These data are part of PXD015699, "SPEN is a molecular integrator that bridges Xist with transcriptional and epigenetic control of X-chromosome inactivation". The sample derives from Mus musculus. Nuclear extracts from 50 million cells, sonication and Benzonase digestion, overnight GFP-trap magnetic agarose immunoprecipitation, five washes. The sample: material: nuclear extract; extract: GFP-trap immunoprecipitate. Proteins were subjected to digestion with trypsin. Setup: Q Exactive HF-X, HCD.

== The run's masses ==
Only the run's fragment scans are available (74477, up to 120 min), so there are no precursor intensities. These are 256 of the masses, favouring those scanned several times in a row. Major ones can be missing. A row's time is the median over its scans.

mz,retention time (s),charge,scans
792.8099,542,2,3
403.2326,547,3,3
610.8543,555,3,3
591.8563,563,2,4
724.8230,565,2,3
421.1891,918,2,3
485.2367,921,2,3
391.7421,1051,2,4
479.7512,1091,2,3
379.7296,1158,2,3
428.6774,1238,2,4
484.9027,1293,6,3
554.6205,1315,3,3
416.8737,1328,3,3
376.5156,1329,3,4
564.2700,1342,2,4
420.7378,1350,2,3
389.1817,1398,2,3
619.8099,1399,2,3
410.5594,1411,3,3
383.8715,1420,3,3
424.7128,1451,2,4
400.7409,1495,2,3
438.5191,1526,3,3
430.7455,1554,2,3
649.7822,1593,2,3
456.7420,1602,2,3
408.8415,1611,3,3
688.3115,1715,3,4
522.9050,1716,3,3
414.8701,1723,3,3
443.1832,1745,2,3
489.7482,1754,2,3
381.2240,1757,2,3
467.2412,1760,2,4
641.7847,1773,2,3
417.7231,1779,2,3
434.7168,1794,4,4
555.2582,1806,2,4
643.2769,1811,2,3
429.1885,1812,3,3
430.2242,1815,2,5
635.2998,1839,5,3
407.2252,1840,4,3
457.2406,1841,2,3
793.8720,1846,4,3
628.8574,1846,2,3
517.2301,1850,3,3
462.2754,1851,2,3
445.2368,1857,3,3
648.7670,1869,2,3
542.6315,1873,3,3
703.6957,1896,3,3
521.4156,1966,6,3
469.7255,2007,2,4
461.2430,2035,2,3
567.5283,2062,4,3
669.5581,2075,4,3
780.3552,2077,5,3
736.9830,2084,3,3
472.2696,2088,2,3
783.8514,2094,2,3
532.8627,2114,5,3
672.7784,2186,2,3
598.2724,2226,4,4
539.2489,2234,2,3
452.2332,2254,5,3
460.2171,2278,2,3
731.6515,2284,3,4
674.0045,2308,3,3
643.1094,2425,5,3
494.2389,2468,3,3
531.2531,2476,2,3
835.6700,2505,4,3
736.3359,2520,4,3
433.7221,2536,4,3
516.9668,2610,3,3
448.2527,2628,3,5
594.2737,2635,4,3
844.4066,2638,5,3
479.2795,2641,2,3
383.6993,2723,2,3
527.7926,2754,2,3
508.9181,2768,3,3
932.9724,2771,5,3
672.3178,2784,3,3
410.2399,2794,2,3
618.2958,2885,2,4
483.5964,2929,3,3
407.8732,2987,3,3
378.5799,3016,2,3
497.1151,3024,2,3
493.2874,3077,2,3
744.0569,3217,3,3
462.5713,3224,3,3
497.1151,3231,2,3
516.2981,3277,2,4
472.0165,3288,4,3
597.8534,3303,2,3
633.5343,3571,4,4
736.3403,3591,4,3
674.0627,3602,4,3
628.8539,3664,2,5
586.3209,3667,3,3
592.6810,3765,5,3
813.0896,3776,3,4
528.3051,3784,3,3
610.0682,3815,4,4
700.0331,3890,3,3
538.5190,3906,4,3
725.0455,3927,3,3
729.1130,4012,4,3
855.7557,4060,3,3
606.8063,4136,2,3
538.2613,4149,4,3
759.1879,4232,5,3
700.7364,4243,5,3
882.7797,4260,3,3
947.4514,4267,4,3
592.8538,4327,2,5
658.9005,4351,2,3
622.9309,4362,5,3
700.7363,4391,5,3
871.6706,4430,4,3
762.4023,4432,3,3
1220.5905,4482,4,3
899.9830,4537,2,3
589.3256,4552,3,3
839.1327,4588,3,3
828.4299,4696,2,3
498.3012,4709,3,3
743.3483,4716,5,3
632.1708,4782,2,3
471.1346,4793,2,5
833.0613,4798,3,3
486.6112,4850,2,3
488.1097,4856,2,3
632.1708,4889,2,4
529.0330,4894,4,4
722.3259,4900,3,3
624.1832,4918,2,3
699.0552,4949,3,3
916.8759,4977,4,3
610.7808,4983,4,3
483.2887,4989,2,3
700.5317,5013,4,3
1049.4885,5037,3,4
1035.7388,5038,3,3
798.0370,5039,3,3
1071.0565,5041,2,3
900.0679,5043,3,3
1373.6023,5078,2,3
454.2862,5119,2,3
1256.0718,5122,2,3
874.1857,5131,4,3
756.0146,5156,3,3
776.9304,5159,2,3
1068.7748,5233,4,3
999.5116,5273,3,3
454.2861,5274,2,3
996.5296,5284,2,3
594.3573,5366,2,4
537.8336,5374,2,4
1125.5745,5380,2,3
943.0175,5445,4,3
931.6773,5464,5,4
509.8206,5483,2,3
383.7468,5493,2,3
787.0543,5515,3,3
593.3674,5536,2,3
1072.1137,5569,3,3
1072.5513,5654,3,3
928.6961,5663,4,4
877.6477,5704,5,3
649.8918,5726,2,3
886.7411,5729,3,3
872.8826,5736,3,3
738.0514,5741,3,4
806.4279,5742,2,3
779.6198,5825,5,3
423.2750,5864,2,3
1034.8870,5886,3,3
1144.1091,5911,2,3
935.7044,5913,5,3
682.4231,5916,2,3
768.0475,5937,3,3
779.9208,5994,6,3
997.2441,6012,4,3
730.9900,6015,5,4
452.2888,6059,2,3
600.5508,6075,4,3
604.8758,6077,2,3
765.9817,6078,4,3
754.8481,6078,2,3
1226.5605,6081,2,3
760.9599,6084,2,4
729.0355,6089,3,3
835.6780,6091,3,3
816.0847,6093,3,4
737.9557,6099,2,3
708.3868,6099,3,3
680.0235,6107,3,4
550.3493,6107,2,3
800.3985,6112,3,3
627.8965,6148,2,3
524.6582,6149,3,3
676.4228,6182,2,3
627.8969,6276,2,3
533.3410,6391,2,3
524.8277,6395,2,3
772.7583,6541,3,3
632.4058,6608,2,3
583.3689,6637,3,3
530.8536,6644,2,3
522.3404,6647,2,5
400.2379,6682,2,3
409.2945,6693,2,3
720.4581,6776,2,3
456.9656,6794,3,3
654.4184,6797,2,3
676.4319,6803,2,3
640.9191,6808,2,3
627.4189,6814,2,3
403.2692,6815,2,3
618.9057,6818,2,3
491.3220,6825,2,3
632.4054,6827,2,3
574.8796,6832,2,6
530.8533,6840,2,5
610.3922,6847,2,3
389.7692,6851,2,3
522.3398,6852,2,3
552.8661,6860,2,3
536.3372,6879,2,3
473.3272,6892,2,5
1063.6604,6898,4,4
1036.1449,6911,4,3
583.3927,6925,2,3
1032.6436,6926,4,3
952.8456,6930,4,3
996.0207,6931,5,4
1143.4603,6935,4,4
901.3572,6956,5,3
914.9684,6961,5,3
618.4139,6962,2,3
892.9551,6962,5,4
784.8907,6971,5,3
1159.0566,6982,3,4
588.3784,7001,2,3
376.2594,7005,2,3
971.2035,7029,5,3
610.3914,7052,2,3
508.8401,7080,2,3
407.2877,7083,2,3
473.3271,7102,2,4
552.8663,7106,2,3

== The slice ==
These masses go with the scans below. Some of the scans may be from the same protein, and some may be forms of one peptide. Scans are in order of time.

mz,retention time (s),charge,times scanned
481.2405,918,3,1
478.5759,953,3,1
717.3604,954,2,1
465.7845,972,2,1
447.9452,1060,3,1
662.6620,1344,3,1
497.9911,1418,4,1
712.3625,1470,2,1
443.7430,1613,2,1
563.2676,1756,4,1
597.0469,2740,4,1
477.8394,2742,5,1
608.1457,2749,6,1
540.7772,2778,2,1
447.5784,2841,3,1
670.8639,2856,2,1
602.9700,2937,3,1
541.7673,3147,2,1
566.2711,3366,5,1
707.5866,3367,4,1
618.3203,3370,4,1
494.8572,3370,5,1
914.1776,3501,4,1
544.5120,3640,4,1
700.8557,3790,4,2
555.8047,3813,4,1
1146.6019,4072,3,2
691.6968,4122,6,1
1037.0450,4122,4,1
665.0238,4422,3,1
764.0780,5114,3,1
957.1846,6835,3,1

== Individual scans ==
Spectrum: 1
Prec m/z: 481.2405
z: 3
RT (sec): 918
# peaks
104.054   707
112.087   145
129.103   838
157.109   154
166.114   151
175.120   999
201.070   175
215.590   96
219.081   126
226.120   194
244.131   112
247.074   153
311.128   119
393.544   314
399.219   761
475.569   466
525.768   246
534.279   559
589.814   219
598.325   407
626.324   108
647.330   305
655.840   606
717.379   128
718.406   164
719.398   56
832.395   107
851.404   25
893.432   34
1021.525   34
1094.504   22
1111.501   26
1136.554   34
Proposed peptide: MDKGEHRQERR
How sure: high
Protein: RNA-binding protein EWS (Ewsr1, Q61545)
Explained peaks: 175.120 is y1 | 399.219 is y9^3 | 104.054 is Imm-M | 655.840 is y10^2 | 534.279 is y8^2 | 475.569 is prec-NH3^3 | 598.325 is y9^2 | 647.330 is y10-NH3^2 | 525.768 is y8-NH3^2 | 589.814 is y9-NH3^2 | 157.109 is y1-H2O | 247.074 is b2 | 166.114 is y2^2 | 112.087 is Imm-R-NH3 | 219.081 is a2 | 244.131 is DK internal | 1111.501 is b9

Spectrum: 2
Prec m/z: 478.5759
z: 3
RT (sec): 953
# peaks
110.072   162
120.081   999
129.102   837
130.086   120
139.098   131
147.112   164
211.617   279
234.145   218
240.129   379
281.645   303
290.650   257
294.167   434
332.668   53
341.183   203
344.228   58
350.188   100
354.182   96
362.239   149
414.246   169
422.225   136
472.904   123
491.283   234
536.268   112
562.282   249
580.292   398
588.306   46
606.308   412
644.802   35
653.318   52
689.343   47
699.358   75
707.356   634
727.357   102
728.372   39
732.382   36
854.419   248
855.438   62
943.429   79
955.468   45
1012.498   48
Proposed peptide: RHQGTFTDEKSK
How sure: very high
Protein: SWI/SNF complex subunit SMARCC1 (Smarcc1, P97496)
Explained peaks: 120.081 is Imm-F | 129.102 is y1-H2O | 707.356 is y6 | 294.167 is b2 | 606.308 is y5 | 580.292 is b5 | 240.129 is b4^2 | 281.645 is b5-H2O^2 | 211.617 is b3^2 | 290.650 is b5^2 | 562.282 is b5-H2O | 854.419 is y7 | 491.283 is y4 | 234.145 is y2 | 147.112 is y1 | 110.072 is Imm-H | 362.239 is y3 | 422.225 is b3 | 472.904 is prec-NH3^3 | 130.086 is y1-NH3 | 727.357 is b6 | 354.182 is y6^2 | 943.429 is b8 | 344.228 is y3-H2O | 1012.498 is y9 | 689.343 is y6-H2O | 955.468 is y8

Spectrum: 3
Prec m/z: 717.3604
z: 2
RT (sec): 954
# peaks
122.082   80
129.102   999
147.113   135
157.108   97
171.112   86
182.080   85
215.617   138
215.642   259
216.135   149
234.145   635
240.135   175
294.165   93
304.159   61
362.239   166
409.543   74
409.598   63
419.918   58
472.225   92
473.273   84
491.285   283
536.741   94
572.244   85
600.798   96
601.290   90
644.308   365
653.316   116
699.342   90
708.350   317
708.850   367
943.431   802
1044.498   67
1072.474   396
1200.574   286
Same neutral mass as scan 2, in a different charge state and at about the same time. Shared peaks include that scan's b2, b8, y1, y2, y3 and y4.
Proposed peptide: RHQGTFTDEKSK
How sure: high
Protein: SWI/SNF complex subunit SMARCC1 (Smarcc1, P97496)
Explained peaks: 129.102 is y1-H2O | 943.431 is b8 | 234.145 is y2 | 1072.474 is b9 | 708.850 is prec-NH3^2 | 644.308 is b11^2 | 708.350 is prec-H2O^2 | 1200.574 is b10 | 491.285 is y4 | 362.239 is y3 | 216.135 is y2-H2O | 147.113 is y1 | 600.798 is b10^2 | 536.741 is b9^2 | 294.165 is b2 | 472.225 is b8^2 | 473.273 is y4-H2O

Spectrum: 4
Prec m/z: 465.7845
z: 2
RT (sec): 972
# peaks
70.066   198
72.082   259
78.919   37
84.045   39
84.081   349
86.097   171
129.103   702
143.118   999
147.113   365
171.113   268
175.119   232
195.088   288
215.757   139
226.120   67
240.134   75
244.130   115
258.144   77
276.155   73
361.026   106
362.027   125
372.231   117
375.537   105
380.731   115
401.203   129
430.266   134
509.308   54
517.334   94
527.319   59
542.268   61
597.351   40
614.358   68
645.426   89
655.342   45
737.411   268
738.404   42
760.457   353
Proposed peptide: AVDKLKEK
How sure: very high
Protein: Structural maintenance of chromosomes protein 1A (Smc1a, Q9CU62)
Explained peaks: 143.118 is a2 | 129.103 is y1-H2O | 147.113 is y1 | 760.457 is y6 | 84.081 is Imm-K-NH3 | 171.113 is b2 | 72.082 is Imm-V | 86.097 is Imm-L/I | 430.266 is y7^2 | 244.130 is DK internal | 380.731 is y6^2 | 517.334 is y4 | 645.426 is y5 | 258.144 is a3 | 276.155 is y2 | 527.319 is b5 | 509.308 is b5-H2O | 84.045 is Imm-E-H2O

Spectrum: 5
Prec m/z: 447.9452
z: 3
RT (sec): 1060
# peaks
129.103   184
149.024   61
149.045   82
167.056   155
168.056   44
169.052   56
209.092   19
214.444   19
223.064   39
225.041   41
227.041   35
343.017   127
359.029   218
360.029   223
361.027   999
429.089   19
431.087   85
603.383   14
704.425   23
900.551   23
Proposed peptide: NKAKPVTTNLKK
How sure: high
Protein: Ribosomal biogenesis factor (Rbis, Q0VG62)
Explained peaks: 129.103 is y1-H2O | 900.551 is y8 | 704.425 is y6 | 603.383 is y5

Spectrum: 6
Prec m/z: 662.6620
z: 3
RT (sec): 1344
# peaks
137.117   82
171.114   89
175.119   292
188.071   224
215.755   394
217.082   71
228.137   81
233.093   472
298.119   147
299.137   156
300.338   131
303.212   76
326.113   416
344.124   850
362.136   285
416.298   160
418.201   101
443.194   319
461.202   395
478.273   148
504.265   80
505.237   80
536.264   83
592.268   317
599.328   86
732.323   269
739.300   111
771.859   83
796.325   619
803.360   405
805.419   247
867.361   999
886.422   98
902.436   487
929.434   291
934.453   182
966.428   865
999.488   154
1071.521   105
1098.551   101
Proposed peptide: KSEVNDKNHEMEEIRK
How sure: high
Protein: Structural maintenance of chromosomes protein 1A (Smc1a, Q9CU62)
Explained peaks: 929.434 is y15^2 | 805.419 is y6 | 934.453 is y7 | 416.298 is y3 | 1071.521 is y8 | 536.264 is y8^2 | 771.859 is y12^2 | 303.212 is y2

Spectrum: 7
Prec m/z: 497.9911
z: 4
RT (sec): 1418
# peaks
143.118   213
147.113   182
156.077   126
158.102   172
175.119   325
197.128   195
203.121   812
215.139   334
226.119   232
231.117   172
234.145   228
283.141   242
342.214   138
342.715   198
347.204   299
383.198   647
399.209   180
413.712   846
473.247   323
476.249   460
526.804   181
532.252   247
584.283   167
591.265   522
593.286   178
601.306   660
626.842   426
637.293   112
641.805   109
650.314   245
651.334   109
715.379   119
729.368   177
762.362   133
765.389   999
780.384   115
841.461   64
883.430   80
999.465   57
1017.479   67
Proposed peptide: ELKHHENEPANVDEATR
How sure: high
Protein: Ribosomal biogenesis factor (Rbis, Q0VG62)
Explained peaks: 591.265 is y5 | 476.249 is y4 | 215.139 is a2 | 175.119 is y1 | 347.204 is y3 | 650.314 is b11^2 | 283.141 is PAN internal | 593.286 is b10^2 | 584.283 is b10-H2O^2 | 641.805 is b11-NH3^2 | 1017.479 is b8 | 999.465 is b8-H2O

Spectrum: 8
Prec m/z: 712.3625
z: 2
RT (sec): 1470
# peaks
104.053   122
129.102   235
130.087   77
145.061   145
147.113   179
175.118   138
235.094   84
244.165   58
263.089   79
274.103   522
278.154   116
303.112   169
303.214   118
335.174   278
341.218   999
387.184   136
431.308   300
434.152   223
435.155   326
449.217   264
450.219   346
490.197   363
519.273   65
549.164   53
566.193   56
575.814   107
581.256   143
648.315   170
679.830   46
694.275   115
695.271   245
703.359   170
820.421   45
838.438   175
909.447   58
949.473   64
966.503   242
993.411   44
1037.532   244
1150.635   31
Proposed peptide: SGELAQEYDKRK
How sure: very high
Protein: Structural maintenance of chromosomes protein 1A (Smc1a, Q9CU62)
Explained peaks: 274.103 is b3 | 431.308 is y3 | 1037.532 is y8 | 966.503 is y7 | 129.102 is y1-H2O | 147.113 is y1 | 838.438 is y6 | 703.359 is prec-H2O^2 | 145.061 is b2 | 387.184 is b4 | 303.214 is y2 | 575.814 is y9^2 | 130.087 is y1-NH3 | 519.273 is y8^2 | 949.473 is y7-NH3 | 820.421 is y6-H2O | 993.411 is b9 | 1150.635 is y9

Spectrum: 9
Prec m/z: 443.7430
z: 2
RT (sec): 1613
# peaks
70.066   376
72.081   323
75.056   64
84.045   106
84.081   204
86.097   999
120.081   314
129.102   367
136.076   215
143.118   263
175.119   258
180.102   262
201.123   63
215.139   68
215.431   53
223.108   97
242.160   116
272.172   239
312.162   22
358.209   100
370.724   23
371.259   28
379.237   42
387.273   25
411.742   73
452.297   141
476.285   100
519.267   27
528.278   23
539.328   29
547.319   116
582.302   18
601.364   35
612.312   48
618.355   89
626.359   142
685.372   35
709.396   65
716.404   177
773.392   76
Proposed peptide: IM[Oxidation]SSPLSK[Label:13C(6)15N(2)]
How sure: moderate
Protein: Large ribosomal subunit protein uL24 (Rpl26, P61255), if the peptide is right
Explained peaks: 86.097 is Imm-L/I | 70.066 is Imm-P | 626.359 is y6 | 452.297 is y4 | 242.160 is y2 | 773.392 is y7 | 411.742 is prec-CH4SO^2 | 709.396 is y7-CH4SO | 539.328 is y5

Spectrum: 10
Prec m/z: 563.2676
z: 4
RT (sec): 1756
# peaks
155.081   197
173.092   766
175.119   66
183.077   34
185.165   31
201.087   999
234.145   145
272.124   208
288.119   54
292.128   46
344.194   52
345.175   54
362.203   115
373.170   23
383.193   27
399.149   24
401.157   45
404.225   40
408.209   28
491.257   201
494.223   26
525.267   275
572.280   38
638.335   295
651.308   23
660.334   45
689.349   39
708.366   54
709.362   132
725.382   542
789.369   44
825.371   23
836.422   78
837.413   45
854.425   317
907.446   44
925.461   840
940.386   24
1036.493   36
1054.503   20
Proposed peptide: not identified
Some peaks fit a peptide that may have been co-isolated: AEAESLYQSK, 2+, precursor 563.27. Ions: 201.087 is b2 | 234.145 is y2 | 272.124 is b3 | 362.203 is y3 | 525.267 is y4 | 725.382 is y6 | 854.425 is y7 | 925.461 is y8 | 1054.503 is y9

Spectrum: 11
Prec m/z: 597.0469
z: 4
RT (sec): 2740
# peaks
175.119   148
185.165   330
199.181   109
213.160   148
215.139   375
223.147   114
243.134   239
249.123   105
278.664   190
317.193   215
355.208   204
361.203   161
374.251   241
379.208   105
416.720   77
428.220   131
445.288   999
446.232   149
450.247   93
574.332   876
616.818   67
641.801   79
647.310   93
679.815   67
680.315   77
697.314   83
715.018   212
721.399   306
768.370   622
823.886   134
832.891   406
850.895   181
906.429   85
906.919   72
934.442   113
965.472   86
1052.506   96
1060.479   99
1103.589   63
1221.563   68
Proposed peptide: LESVRDKFQETSDEFEAARK
How sure: very high
Protein: Structural maintenance of chromosomes protein 1A (Smc1a, Q9CU62)
Explained peaks: 445.288 is y4 | 574.332 is y5 | 768.370 is b13^2 | 832.891 is b14^2 | 215.139 is a2 | 721.399 is y6 | 374.251 is y3 | 243.134 is b2 | 715.018 is y18^3 | 278.664 is y5-H2O^2 | 361.203 is y6^2 | 823.886 is b14-H2O^2 | 223.147 is y4^2 | 1052.506 is y9 | 965.472 is y8 | 906.429 is b15^2 | 697.314 is y12-NH3^2 | 641.801 is y11^2 | 416.720 is y7-H2O^2 | 616.818 is b10^2 | 1103.589 is b9

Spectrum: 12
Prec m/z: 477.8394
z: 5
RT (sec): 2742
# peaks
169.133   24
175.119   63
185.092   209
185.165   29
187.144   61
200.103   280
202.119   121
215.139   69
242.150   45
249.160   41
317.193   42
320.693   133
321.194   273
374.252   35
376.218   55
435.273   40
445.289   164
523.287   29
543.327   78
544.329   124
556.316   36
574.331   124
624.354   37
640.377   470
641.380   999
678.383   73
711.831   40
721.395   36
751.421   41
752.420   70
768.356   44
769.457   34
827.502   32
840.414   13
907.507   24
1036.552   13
Same neutral mass as scan 11, at another charge and at about the same time. The peaks in common include scan 11's y3, y4, y5 and y6.
Proposed peptide: LESVRDKFQETSDEFEAARK
How sure: high
Protein: Structural maintenance of chromosomes protein 1A (Smc1a, Q9CU62)
Explained peaks: 445.289 is y4 | 574.331 is y5 | 215.139 is a2 | 556.316 is y5-H2O | 721.395 is y6 | 374.252 is y3

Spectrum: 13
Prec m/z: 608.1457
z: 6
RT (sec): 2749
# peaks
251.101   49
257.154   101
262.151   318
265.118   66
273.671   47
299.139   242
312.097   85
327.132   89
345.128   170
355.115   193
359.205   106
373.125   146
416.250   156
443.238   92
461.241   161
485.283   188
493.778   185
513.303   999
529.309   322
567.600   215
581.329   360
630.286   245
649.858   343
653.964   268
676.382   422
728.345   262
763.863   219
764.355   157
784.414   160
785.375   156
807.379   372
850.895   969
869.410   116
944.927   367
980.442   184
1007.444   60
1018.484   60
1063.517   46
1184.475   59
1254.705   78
Proposed peptide: RTGQPMIHIYLDKETGKPKGDATVSYEDPPTAK
How sure: low
Protein: RNA-binding protein EWS (Ewsr1, Q61545), if the peptide is right
Explained peaks: 513.303 is y5 | 461.241 is b8^2 | 784.414 is b7 | 416.250 is y4 | 257.154 is y5^2 | 443.238 is b4

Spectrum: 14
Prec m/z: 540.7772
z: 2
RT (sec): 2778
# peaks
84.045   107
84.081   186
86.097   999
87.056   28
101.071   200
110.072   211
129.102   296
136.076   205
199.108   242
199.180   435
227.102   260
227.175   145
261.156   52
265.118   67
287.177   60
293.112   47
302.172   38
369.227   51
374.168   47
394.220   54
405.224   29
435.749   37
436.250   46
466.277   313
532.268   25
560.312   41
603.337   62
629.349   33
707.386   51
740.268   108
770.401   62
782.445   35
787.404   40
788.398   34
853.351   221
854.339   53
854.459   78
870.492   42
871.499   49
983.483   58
Proposed peptide: PEFFNGKNK
How sure: high
Protein: SWI/SNF complex subunit SMARCC1 (Smarcc1, P97496) (or a close relative)
Explained peaks: 129.102 is y1-H2O | 227.102 is b2 | 199.108 is a2 | 84.081 is Imm-K-NH3 | 84.045 is Imm-E-H2O | 854.459 is y7 | 983.483 is y8 | 261.156 is y2 | 707.386 is y6 | 374.168 is b3 | 560.312 is y5 | 87.056 is Imm-N | 532.268 is prec-NH3^2

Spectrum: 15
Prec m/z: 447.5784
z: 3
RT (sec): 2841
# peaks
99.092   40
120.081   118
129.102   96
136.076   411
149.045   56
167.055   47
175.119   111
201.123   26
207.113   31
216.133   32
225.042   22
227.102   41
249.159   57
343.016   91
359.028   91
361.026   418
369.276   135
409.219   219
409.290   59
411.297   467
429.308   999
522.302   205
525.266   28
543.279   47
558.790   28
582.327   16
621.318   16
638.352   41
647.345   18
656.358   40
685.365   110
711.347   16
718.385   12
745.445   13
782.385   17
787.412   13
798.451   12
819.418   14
Proposed peptide: SKTPEIYLAYR
How sure: very high
Protein: SWI/SNF complex subunit SMARCC1 (Smarcc1, P97496) (or a close relative)
Explained peaks: 136.076 is Imm-Y | 409.219 is y3 | 522.302 is y4 | 175.119 is y1 | 685.365 is y5 | 543.279 is b5 | 638.352 is b6-H2O | 656.358 is b6 | 216.133 is b2 | 525.266 is b5-H2O | 819.418 is b7 | 798.451 is y6

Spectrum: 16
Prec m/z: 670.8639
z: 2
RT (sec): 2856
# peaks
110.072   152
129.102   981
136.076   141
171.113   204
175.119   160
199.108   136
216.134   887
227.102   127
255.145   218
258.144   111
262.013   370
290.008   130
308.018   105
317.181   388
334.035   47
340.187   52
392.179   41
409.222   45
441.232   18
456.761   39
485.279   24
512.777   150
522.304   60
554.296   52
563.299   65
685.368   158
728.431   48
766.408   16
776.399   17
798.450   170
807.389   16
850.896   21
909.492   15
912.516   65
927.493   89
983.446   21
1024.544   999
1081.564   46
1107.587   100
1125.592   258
The same neutral mass as scan 15, at another charge and at about the same time. The peaks in common include that scan's b2, y1, y3, y4, y5 and y6.
Proposed peptide: SKTPEIYLAYR
How sure: very high
Protein: SWI/SNF complex subunit SMARCC1 (Smarcc1, P97496) (or a close relative)
Explained peaks: 1024.544 is y8 | 216.134 is b2 | 317.181 is b3 | 1125.592 is y9 | 798.450 is y6 | 175.119 is y1 | 685.368 is y5 | 512.777 is y8^2 | 136.076 is Imm-Y | 199.108 is b2-NH3 | 227.102 is PE internal | 1107.587 is y9-H2O | 927.493 is y7 | 563.299 is y9^2 | 522.304 is y4 | 340.187 is PEI internal | 554.296 is y9-H2O^2 | 409.222 is y3 | 441.232 is TPEI internal

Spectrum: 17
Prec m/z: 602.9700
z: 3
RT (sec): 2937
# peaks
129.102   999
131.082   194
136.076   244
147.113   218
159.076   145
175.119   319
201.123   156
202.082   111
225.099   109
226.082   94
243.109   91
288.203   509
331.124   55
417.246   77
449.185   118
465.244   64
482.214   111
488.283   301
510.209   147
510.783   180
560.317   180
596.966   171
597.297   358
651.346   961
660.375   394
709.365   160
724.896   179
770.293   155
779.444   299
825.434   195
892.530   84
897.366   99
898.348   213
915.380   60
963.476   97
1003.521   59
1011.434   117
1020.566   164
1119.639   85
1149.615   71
Proposed peptide: QNFHMEQLKYAELR
How sure: very high
Protein: SWI/SNF complex subunit SMARCC1 (Smarcc1, P97496)
Explained peaks: 651.346 is y5 | 288.203 is y2 | 597.297 is prec-NH3^3 | 175.119 is y1 | 488.283 is y4 | 779.444 is y6 | 136.076 is Imm-Y | 898.348 is b7-NH3 | 596.966 is prec-H2O^3 | 709.365 is y11^2 | 770.293 is b6-NH3 | 510.209 is b4-NH3 | 449.185 is b7-H2O^2 | 1011.434 is b8-NH3 | 225.099 is b2-H2O | 897.366 is b7-H2O | 226.082 is b2-NH3 | 243.109 is b2 | 892.530 is y7 | 417.246 is y3 | 1149.615 is y9 | 915.380 is b7

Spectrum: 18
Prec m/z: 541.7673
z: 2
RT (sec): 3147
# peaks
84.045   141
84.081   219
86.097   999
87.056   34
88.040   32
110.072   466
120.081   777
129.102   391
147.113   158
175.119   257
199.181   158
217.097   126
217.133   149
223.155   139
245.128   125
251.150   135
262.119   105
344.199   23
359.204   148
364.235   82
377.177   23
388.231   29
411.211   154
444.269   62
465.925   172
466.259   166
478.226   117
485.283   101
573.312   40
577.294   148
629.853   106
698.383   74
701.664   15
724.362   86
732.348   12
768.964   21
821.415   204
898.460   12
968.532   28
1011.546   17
Proposed peptide: FNPFVTSDR
How sure: very high
Protein: Large ribosomal subunit protein uL24 (Rpl26, P61255)
Explained peaks: 120.081 is Imm-F | 175.119 is y1 | 821.415 is y7 | 411.211 is y7^2 | 577.294 is y5 | 478.226 is y4 | 262.119 is b2 | 724.362 is y6 | 87.056 is Imm-N | 88.040 is Imm-D | 377.177 is y3 | 344.199 is PFV internal

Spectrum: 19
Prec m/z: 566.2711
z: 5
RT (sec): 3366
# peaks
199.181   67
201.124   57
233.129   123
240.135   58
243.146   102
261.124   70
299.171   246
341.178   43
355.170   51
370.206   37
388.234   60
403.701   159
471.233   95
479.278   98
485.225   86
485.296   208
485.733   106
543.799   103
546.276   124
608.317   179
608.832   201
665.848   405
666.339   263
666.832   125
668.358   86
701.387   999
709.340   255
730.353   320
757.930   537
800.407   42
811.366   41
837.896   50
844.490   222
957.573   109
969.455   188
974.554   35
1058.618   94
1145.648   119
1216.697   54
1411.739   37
Proposed peptide: ASHHIYPYPSSQEDEEWLRPVMR
How sure: high
Protein: SWI/SNF complex subunit SMARCC1 (Smarcc1, P97496)
Explained peaks: 730.353 is y11^2 | 709.340 is b6 | 969.455 is b8 | 608.317 is y9^2 | 403.701 is b7^2 | 546.276 is b5 | 543.799 is y8^2 | 479.278 is y7^2 | 485.225 is b8^2 | 355.170 is b6^2 | 837.896 is y13^2

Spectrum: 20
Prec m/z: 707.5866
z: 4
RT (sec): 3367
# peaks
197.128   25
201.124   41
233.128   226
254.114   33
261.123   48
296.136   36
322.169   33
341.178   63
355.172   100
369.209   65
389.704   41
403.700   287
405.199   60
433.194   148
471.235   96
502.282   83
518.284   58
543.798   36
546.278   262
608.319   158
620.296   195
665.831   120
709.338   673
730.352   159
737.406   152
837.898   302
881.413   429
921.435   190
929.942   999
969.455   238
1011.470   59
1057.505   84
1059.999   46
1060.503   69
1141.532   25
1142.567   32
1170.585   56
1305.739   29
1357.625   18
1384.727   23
Same neutral mass as scan 19, in a different charge state and at about the same time. Shared peaks include scan 19's b6, b6^2, b7^2, b8, y8^2, y9^2, y11^2 and y13^2.
Proposed peptide: ASHHIYPYPSSQEDEEWLRPVMR
How sure: very high
Protein: SWI/SNF complex subunit SMARCC1 (Smarcc1, P97496)
Explained peaks: 929.942 is y15^2 | 709.338 is b6 | 881.413 is y14^2 | 837.898 is y13^2 | 403.700 is b7^2 | 546.278 is b5 | 969.455 is b8 | 233.128 is YP-CO internal | 620.296 is y15^3 | 921.435 is y15-NH3^2 | 730.352 is y11^2 | 608.319 is y9^2 | 433.194 is b4 | 665.831 is y10^2 | 355.172 is b6^2 | 502.282 is y4 | 1060.503 is y17^2 isotope | 405.199 is a4 | 1011.470 is y16^2 | 518.284 is a5 | 261.123 is YP internal | 1059.999 is y17^2 | 296.136 is b3 | 543.798 is y8^2 | 1141.532 is y18^2 | 197.128 is PV internal
Probably co-isolated: RDQPAFTPSGILTPHALGSR, 3+, precursor 707.71. Ions: 737.406 is y7 | 1057.505 is b10 | 1170.585 is b11 | 1384.727 is b13

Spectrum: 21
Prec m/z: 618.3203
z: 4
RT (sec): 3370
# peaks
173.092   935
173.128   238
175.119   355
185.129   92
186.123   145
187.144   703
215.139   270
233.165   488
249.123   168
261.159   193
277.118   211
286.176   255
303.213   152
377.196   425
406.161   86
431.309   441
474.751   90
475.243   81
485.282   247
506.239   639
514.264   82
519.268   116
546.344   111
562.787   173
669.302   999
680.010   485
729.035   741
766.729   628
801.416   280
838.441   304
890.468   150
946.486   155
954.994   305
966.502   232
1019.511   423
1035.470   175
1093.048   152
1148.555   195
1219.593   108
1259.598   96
Relative to scan 8, this peptide measures about 1046.54 Da heavier. The peaks in common include that scan's y2, y3, y6, y7 and y8^2.
Proposed peptide: TALFEEISRSGELAQEYDKRK
How sure: very high
Protein: Structural maintenance of chromosomes protein 1A (Smc1a, Q9CU62)
Explained peaks: 173.092 is b2 | 729.035 is y18^3 | 766.729 is y19^3 | 233.165 is LF-CO internal | 680.010 is y17^3 | 431.309 is y3 | 1019.511 is y17^2 | 954.994 is y16^2 | 838.441 is y6 | 286.176 is b3 | 966.502 is y7 | 277.118 is FE internal | 261.159 is LF internal | 249.123 is FE-CO internal | 946.486 is y16-NH3^2 | 303.213 is y2 | 1093.048 is y18^2 | 890.468 is y15^2 | 519.268 is y8^2 | 185.129 is AL internal | 474.751 is y7-H2O^2 | 406.161 is FEE internal | 475.243 is y12^3

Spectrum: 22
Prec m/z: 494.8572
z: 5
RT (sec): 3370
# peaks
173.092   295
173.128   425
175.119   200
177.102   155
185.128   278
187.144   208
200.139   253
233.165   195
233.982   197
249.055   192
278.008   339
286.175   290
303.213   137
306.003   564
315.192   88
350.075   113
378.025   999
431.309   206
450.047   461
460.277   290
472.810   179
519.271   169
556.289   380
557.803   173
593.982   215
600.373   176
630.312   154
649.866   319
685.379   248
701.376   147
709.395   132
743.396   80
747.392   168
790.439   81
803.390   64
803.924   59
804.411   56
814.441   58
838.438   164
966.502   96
Same neutral mass as scan 21, at another charge and at about the same time. Shared peaks include that scan's b2, b3, y2, y3, y6, y7 and y8^2.
Proposed peptide: TALFEEISRSGELAQEYDKRK
How sure: very high
Protein: Structural maintenance of chromosomes protein 1A (Smc1a, Q9CU62)
Explained peaks: 556.289 is y14^3 | 173.092 is b2 | 286.175 is b3 | 593.982 is y15^3 | 431.309 is y3 | 519.271 is y8^2 | 838.438 is y6 | 303.213 is y2 | 709.395 is y5 | 966.502 is y7 | 804.411 is b7

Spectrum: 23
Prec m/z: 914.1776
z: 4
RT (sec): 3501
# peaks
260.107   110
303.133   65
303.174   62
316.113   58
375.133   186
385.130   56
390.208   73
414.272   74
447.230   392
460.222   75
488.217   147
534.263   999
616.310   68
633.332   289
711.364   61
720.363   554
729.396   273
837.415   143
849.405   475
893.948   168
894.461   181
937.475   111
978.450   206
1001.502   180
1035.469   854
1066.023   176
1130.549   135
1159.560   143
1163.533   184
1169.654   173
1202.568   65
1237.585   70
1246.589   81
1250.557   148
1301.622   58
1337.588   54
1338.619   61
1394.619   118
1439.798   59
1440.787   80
Proposed peptide: MQDIKLPLSKGTMDDISQEEGSSQGEESVSGSQR
How sure: very high
Protein: Structural maintenance of chromosomes protein 1A (Smc1a, Q9CU62)
Explained peaks: 534.263 is y5 | 1035.469 is y10 | 720.363 is y7 | 849.405 is y8 | 447.230 is y4 | 633.332 is y6 | 729.396 is b6 | 978.450 is y9 | 375.133 is b3 | 1163.533 is y11 | 1001.502 is b18^2 | 1066.023 is b19^2 | 893.948 is b16^2 | 1250.557 is y12 | 488.217 is b4 | 837.415 is b15^2 | 1130.549 is b20^2 | 1394.619 is y14 | 937.475 is b17^2 | 260.107 is b2 | 460.222 is a4 | 390.208 is y3 | 1237.585 is b23-NH3^2 | 616.310 is b5 | 1202.568 is b22^2 | 303.174 is y2 | 1338.619 is b25^2 | 316.113 is EEG internal | 1337.588 is y13

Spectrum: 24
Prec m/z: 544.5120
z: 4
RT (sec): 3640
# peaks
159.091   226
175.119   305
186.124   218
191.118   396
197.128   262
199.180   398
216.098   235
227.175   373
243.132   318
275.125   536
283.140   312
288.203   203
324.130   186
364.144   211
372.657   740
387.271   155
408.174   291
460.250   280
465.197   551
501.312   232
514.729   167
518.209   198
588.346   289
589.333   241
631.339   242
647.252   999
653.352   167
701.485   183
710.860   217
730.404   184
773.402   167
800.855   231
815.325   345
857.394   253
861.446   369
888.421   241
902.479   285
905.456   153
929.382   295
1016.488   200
Proposed peptide: HHENEPANVDEATRLMAQL
How sure: very high
Protein: Ribosomal biogenesis factor (Rbis, Q0VG62)
Explained peaks: 647.252 is b5 | 372.657 is b6^2 | 465.197 is b8^2 | 275.125 is b2 | 243.132 is y2-NH3 | 283.140 is PAN internal | 929.382 is b8 | 408.174 is b7^2 | 857.394 is b15^2 | 800.855 is b14^2 | 364.144 is b6-NH3^2 | 518.209 is b4 | 324.130 is b5^2 | 514.729 is b9^2

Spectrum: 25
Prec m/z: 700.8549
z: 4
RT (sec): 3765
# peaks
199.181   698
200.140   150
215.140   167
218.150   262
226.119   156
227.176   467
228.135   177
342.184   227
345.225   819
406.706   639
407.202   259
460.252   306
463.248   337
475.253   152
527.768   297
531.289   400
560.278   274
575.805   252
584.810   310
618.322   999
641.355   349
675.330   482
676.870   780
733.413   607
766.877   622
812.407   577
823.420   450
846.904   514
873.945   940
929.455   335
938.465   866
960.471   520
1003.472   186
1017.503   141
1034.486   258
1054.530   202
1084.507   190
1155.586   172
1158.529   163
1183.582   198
Proposed peptide: LRHFEELETIMDREKEALEQQR
How sure: high
Protein: SWI/SNF complex subunit SMARCC1 (Smarcc1, P97496)
Explained peaks: 873.945 is y14^2 | 938.465 is y15^2 | 406.706 is b6^2 | 766.877 is y12^2 | 812.407 is b6 | 823.420 is y13^2 | 463.248 is b7^2 | 929.455 is y15-H2O^2 | 527.768 is b8^2 | 560.278 is y4 | 342.184 is b5^2 | 1054.530 is b8 | 1155.586 is b9

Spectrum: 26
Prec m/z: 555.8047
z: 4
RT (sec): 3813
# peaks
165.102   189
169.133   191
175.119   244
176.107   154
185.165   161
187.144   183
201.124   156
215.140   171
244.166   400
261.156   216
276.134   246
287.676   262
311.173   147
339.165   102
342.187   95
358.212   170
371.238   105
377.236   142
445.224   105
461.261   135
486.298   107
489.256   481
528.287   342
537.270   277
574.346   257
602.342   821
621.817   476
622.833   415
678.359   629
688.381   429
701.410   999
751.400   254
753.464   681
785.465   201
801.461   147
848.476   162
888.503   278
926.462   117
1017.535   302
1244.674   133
Proposed peptide: ARNFLVFQGAVESIAMKNPK
How sure: very high
Protein: Structural maintenance of chromosomes protein 1A (Smc1a, Q9CU62)
Explained peaks: 701.410 is b6 | 602.342 is b5 | 678.359 is y13-NH3^2 | 489.256 is b4 | 688.381 is y6 | 622.833 is y12^2 | 244.166 is y2 | 1017.535 is y9 | 888.503 is y8 | 574.346 is a5 | 751.400 is y14-H2O^2 | 276.134 is FQ internal | 358.212 is y3 | 848.476 is b7 | 201.124 is SI internal | 801.461 is y7 | 461.261 is a4 | 1244.674 is y12 | 486.298 is y4 | 445.224 is AMKN internal | 342.187 is b3

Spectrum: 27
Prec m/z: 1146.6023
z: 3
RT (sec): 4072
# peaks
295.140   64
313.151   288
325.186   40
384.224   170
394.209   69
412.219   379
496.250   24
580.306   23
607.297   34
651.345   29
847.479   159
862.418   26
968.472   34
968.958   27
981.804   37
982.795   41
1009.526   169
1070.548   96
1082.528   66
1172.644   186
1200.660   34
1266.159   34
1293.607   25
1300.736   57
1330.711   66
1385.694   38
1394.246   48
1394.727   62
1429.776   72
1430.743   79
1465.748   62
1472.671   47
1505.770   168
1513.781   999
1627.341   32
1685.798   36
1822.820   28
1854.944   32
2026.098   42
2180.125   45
Proposed peptide: SPQVPAAQQMLNFPEKNKEKPIDLQNFGLR
How sure: high
Protein: SWI/SNF complex subunit SMARCC1 (Smarcc1, P97496)
Explained peaks: 1513.781 is y26^2 | 412.219 is b4 | 313.151 is b3 | 1172.644 is y10 | 384.224 is a4 | 847.479 is y7 | 1429.776 is y12 | 394.209 is b4-H2O | 295.140 is b3-H2O | 1300.736 is y11 | 1394.246 is y23^2 | 2026.098 is y17 | 325.186 is PQV internal | 1385.694 is y23-NH3^2 | 1266.159 is y21^2 | 1200.660 is y20^2 | 1627.341 is y28^2 | 651.345 is b7 | 496.250 is PAAQQ internal | 580.306 is b6

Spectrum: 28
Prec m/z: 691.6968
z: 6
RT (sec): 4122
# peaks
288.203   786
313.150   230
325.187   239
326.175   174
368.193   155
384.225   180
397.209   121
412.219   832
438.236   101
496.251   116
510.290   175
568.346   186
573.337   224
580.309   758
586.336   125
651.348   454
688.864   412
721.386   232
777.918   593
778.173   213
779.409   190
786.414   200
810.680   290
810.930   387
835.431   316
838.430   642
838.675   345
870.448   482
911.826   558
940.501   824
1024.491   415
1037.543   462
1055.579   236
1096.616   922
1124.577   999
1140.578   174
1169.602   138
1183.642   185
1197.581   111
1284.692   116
Relative to scan 27, this peptide measures about 707.35 Da heavier. Recurring here: scan 27's b3, b4, b6 and b7.
Proposed peptide: SPQVPAAQQMLNFPEKNKEKPIDLQNFGLRTDIYSK
How sure: high
Protein: SWI/SNF complex subunit SMARCC1 (Smarcc1, P97496)
Explained peaks: 1124.577 is b20-H2O^2 | 412.219 is b4 | 940.501 is y16^2 | 580.309 is b6 | 777.918 is y13^2 | 911.826 is y23^3 | 651.348 is b7 | 688.864 is prec-NH3^6 | 835.431 is y14^2 | 325.187 is PQV internal | 313.150 is b3 | 779.409 is b8 | 384.225 is a4 | 510.290 is y4 | 368.193 is PAAQ internal | 397.209 is y3 | 496.251 is PAAQQ internal

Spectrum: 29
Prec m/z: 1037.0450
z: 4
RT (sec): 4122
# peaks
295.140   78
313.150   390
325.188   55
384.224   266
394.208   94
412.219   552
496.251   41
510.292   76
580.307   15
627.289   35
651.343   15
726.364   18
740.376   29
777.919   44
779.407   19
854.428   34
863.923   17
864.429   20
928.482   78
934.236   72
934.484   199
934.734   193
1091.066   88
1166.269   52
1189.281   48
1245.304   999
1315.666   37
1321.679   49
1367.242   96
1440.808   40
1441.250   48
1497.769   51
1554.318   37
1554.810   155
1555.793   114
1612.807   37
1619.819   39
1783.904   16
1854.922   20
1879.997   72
Same neutral mass as scan 28, in a different charge state and at about the same time. Recurring here: that scan's b3, b4, b6, b7, b8, y4 and y13^2.
Proposed peptide: SPQVPAAQQMLNFPEKNKEKPIDLQNFGLRTDIYSK
How sure: high
Protein: SWI/SNF complex subunit SMARCC1 (Smarcc1, P97496)
Explained peaks: 1245.304 is y32^3 | 412.219 is b4 | 313.150 is b3 | 384.224 is a4 | 1554.810 is y13 | 1367.242 is y23^2 | 394.208 is b4-H2O | 295.140 is b3-H2O | 510.292 is y4 | 1879.997 is y16 | 325.188 is PQV internal | 1497.769 is y25^2 | 1189.281 is y30^3 | 777.919 is y13^2 | 496.251 is PAAQQ internal | 1619.819 is y27^2 | 1554.318 is y26^2 | 627.289 is PAAQQM internal | 779.407 is b8 | 726.364 is y6 | 580.307 is b6 | 651.343 is b7

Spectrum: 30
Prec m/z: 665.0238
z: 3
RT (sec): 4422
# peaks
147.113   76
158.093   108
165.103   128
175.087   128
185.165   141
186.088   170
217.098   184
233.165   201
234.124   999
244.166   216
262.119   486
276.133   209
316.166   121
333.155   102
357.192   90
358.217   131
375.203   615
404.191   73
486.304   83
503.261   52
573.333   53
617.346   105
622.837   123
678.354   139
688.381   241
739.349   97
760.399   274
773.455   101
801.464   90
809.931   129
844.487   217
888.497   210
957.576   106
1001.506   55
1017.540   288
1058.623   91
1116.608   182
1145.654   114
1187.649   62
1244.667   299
Relative to scan 26, the neutral mass is about 227.14 Da lighter. The peaks in common include scan 26's y2, y4, y6, y7, y8, y9, y12 and y12^2. Shifted by that mass: scan 26's b4 to 262.119 (b2 here), b5 to 375.203 (b3 here).
Proposed peptide: NFLVFQGAVESIAMKNPK
How sure: very high
Protein: Structural maintenance of chromosomes protein 1A (Smc1a, Q9CU62)
Explained peaks: 234.124 is a2 | 375.203 is b3 | 262.119 is b2 | 1244.667 is y12 | 1017.540 is y9 | 760.399 is y14^2 | 688.381 is y6 | 244.166 is y2 | 888.497 is y8 | 276.133 is FQ internal | 1116.608 is y10 | 186.088 is QG internal | 678.354 is y13-NH3^2 | 809.931 is y15^2 | 622.837 is y12^2 | 316.166 is IAM internal | 158.093 is QG-CO internal | 617.346 is y5 | 333.155 is FQG internal | 801.464 is y7 | 357.192 is b3-H2O | 486.304 is y4 | 147.113 is y1 | 404.191 is FQGA internal | 1187.649 is y11

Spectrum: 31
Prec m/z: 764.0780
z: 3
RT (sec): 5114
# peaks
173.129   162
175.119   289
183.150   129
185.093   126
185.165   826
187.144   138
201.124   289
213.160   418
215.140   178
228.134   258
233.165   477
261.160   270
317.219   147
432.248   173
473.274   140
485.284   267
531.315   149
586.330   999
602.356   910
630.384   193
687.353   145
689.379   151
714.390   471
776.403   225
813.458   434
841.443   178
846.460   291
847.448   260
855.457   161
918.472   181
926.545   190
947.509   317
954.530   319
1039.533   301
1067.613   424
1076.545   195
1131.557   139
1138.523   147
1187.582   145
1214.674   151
Proposed peptide: IVVDERELLFETSEVVDVAK
How sure: very high
Protein: Unconventional myosin-X (Myo10, F8VQB6)
Explained peaks: 185.165 is a2 | 1067.613 is b9 | 213.160 is b2 | 954.530 is b8 | 947.509 is y9 | 1039.533 is y18^2 | 846.460 is y8 | 201.124 is y2-NH3 | 1076.545 is y10 | 630.384 is y6 | 841.443 is b7 | 432.248 is y4 | 1214.674 is b10 | 531.315 is y5 | 317.219 is y3

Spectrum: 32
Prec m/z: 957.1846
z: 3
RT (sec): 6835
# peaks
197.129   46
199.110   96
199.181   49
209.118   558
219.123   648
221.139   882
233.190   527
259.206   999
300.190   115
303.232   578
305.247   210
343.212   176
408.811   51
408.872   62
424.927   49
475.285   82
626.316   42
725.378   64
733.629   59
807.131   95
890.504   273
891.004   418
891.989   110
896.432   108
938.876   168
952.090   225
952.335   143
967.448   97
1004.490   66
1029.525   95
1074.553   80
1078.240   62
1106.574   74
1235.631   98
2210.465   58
Proposed peptide: unknown

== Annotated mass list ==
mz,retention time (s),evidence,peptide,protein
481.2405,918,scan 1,MDKGEHRQERR,Ewsr1
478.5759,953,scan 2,RHQGTFTDEKSK,Smarcc1
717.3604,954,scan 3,RHQGTFTDEKSK,Smarcc1
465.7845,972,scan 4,AVDKLKEK,Smc1a
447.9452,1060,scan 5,NKAKPVTTNLKK,Rbis
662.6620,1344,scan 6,KSEVNDKNHEMEEIRK,Smc1a
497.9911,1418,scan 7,ELKHHENEPANVDEATR,Rbis
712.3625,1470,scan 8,SGELAQEYDKRK,Smc1a
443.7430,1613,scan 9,IM[Oxidation]SSPLSK[Label:13C(6)15N(2)] (uncertain),"Rpl26, if the peptide is right"
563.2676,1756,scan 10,unknown,-
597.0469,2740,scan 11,LESVRDKFQETSDEFEAARK,Smc1a
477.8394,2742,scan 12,LESVRDKFQETSDEFEAARK,Smc1a
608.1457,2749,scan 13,RTGQPMIHIYLDKETGKPKGDATVSYEDPPTAK (uncertain),"Ewsr1, if the peptide is right"
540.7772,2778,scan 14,PEFFNGKNK,Smarcc1 (or a close relative)
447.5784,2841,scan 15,SKTPEIYLAYR,Smarcc1 (or a close relative)
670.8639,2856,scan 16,SKTPEIYLAYR,Smarcc1 (or a close relative)
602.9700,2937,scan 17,QNFHMEQLKYAELR,Smarcc1
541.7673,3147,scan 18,FNPFVTSDR,Rpl26
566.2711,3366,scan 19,ASHHIYPYPSSQEDEEWLRPVMR,Smarcc1
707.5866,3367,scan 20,ASHHIYPYPSSQEDEEWLRPVMR,Smarcc1
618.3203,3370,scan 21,TALFEEISRSGELAQEYDKRK,Smc1a
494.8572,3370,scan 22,TALFEEISRSGELAQEYDKRK,Smc1a
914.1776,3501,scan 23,MQDIKLPLSKGTMDDISQEEGSSQGEESVSGSQR,Smc1a
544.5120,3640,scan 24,HHENEPANVDEATRLMAQL,Rbis
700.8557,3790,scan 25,LRHFEELETIMDREKEALEQQR,Smarcc1
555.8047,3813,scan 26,ARNFLVFQGAVESIAMKNPK,Smc1a
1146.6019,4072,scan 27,SPQVPAAQQMLNFPEKNKEKPIDLQNFGLR,Smarcc1
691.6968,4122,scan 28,SPQVPAAQQMLNFPEKNKEKPIDLQNFGLRTDIYSK,Smarcc1
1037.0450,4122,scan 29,SPQVPAAQQMLNFPEKNKEKPIDLQNFGLRTDIYSK,Smarcc1
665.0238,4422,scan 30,NFLVFQGAVESIAMKNPK,Smc1a
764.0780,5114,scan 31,IVVDERELLFETSEVVDVAK,Myo10
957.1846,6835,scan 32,unknown,-

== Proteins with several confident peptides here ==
- Scans 2, 3, 14, 15, 16, 17, 19, 20, 25, 27, 28 and 29: 8 peptides of SWI/SNF complex subunit SMARCC1 (Smarcc1, P97496). These scans cover residues 189-223, 471-490, 572-607, 910-931 and 939-952 of its 1104 residues. 2 of the peptides could also come from a close relative.
- Scans 4, 6, 8, 11, 12, 21, 22, 23, 26 and 30: 8 peptides of Structural maintenance of chromosomes protein 1A (Smc1a, Q9CU62). These scans cover residues 130-149, 152-172, 670-677, 881-896, 935-968 and 1031-1050 of its 1233 residues.
- Scans 5, 7 and 24: 3 peptides of Ribosomal biogenesis factor (Rbis, Q0VG62). These scans cover residues 27-38 and 76-97 of its 97 residues.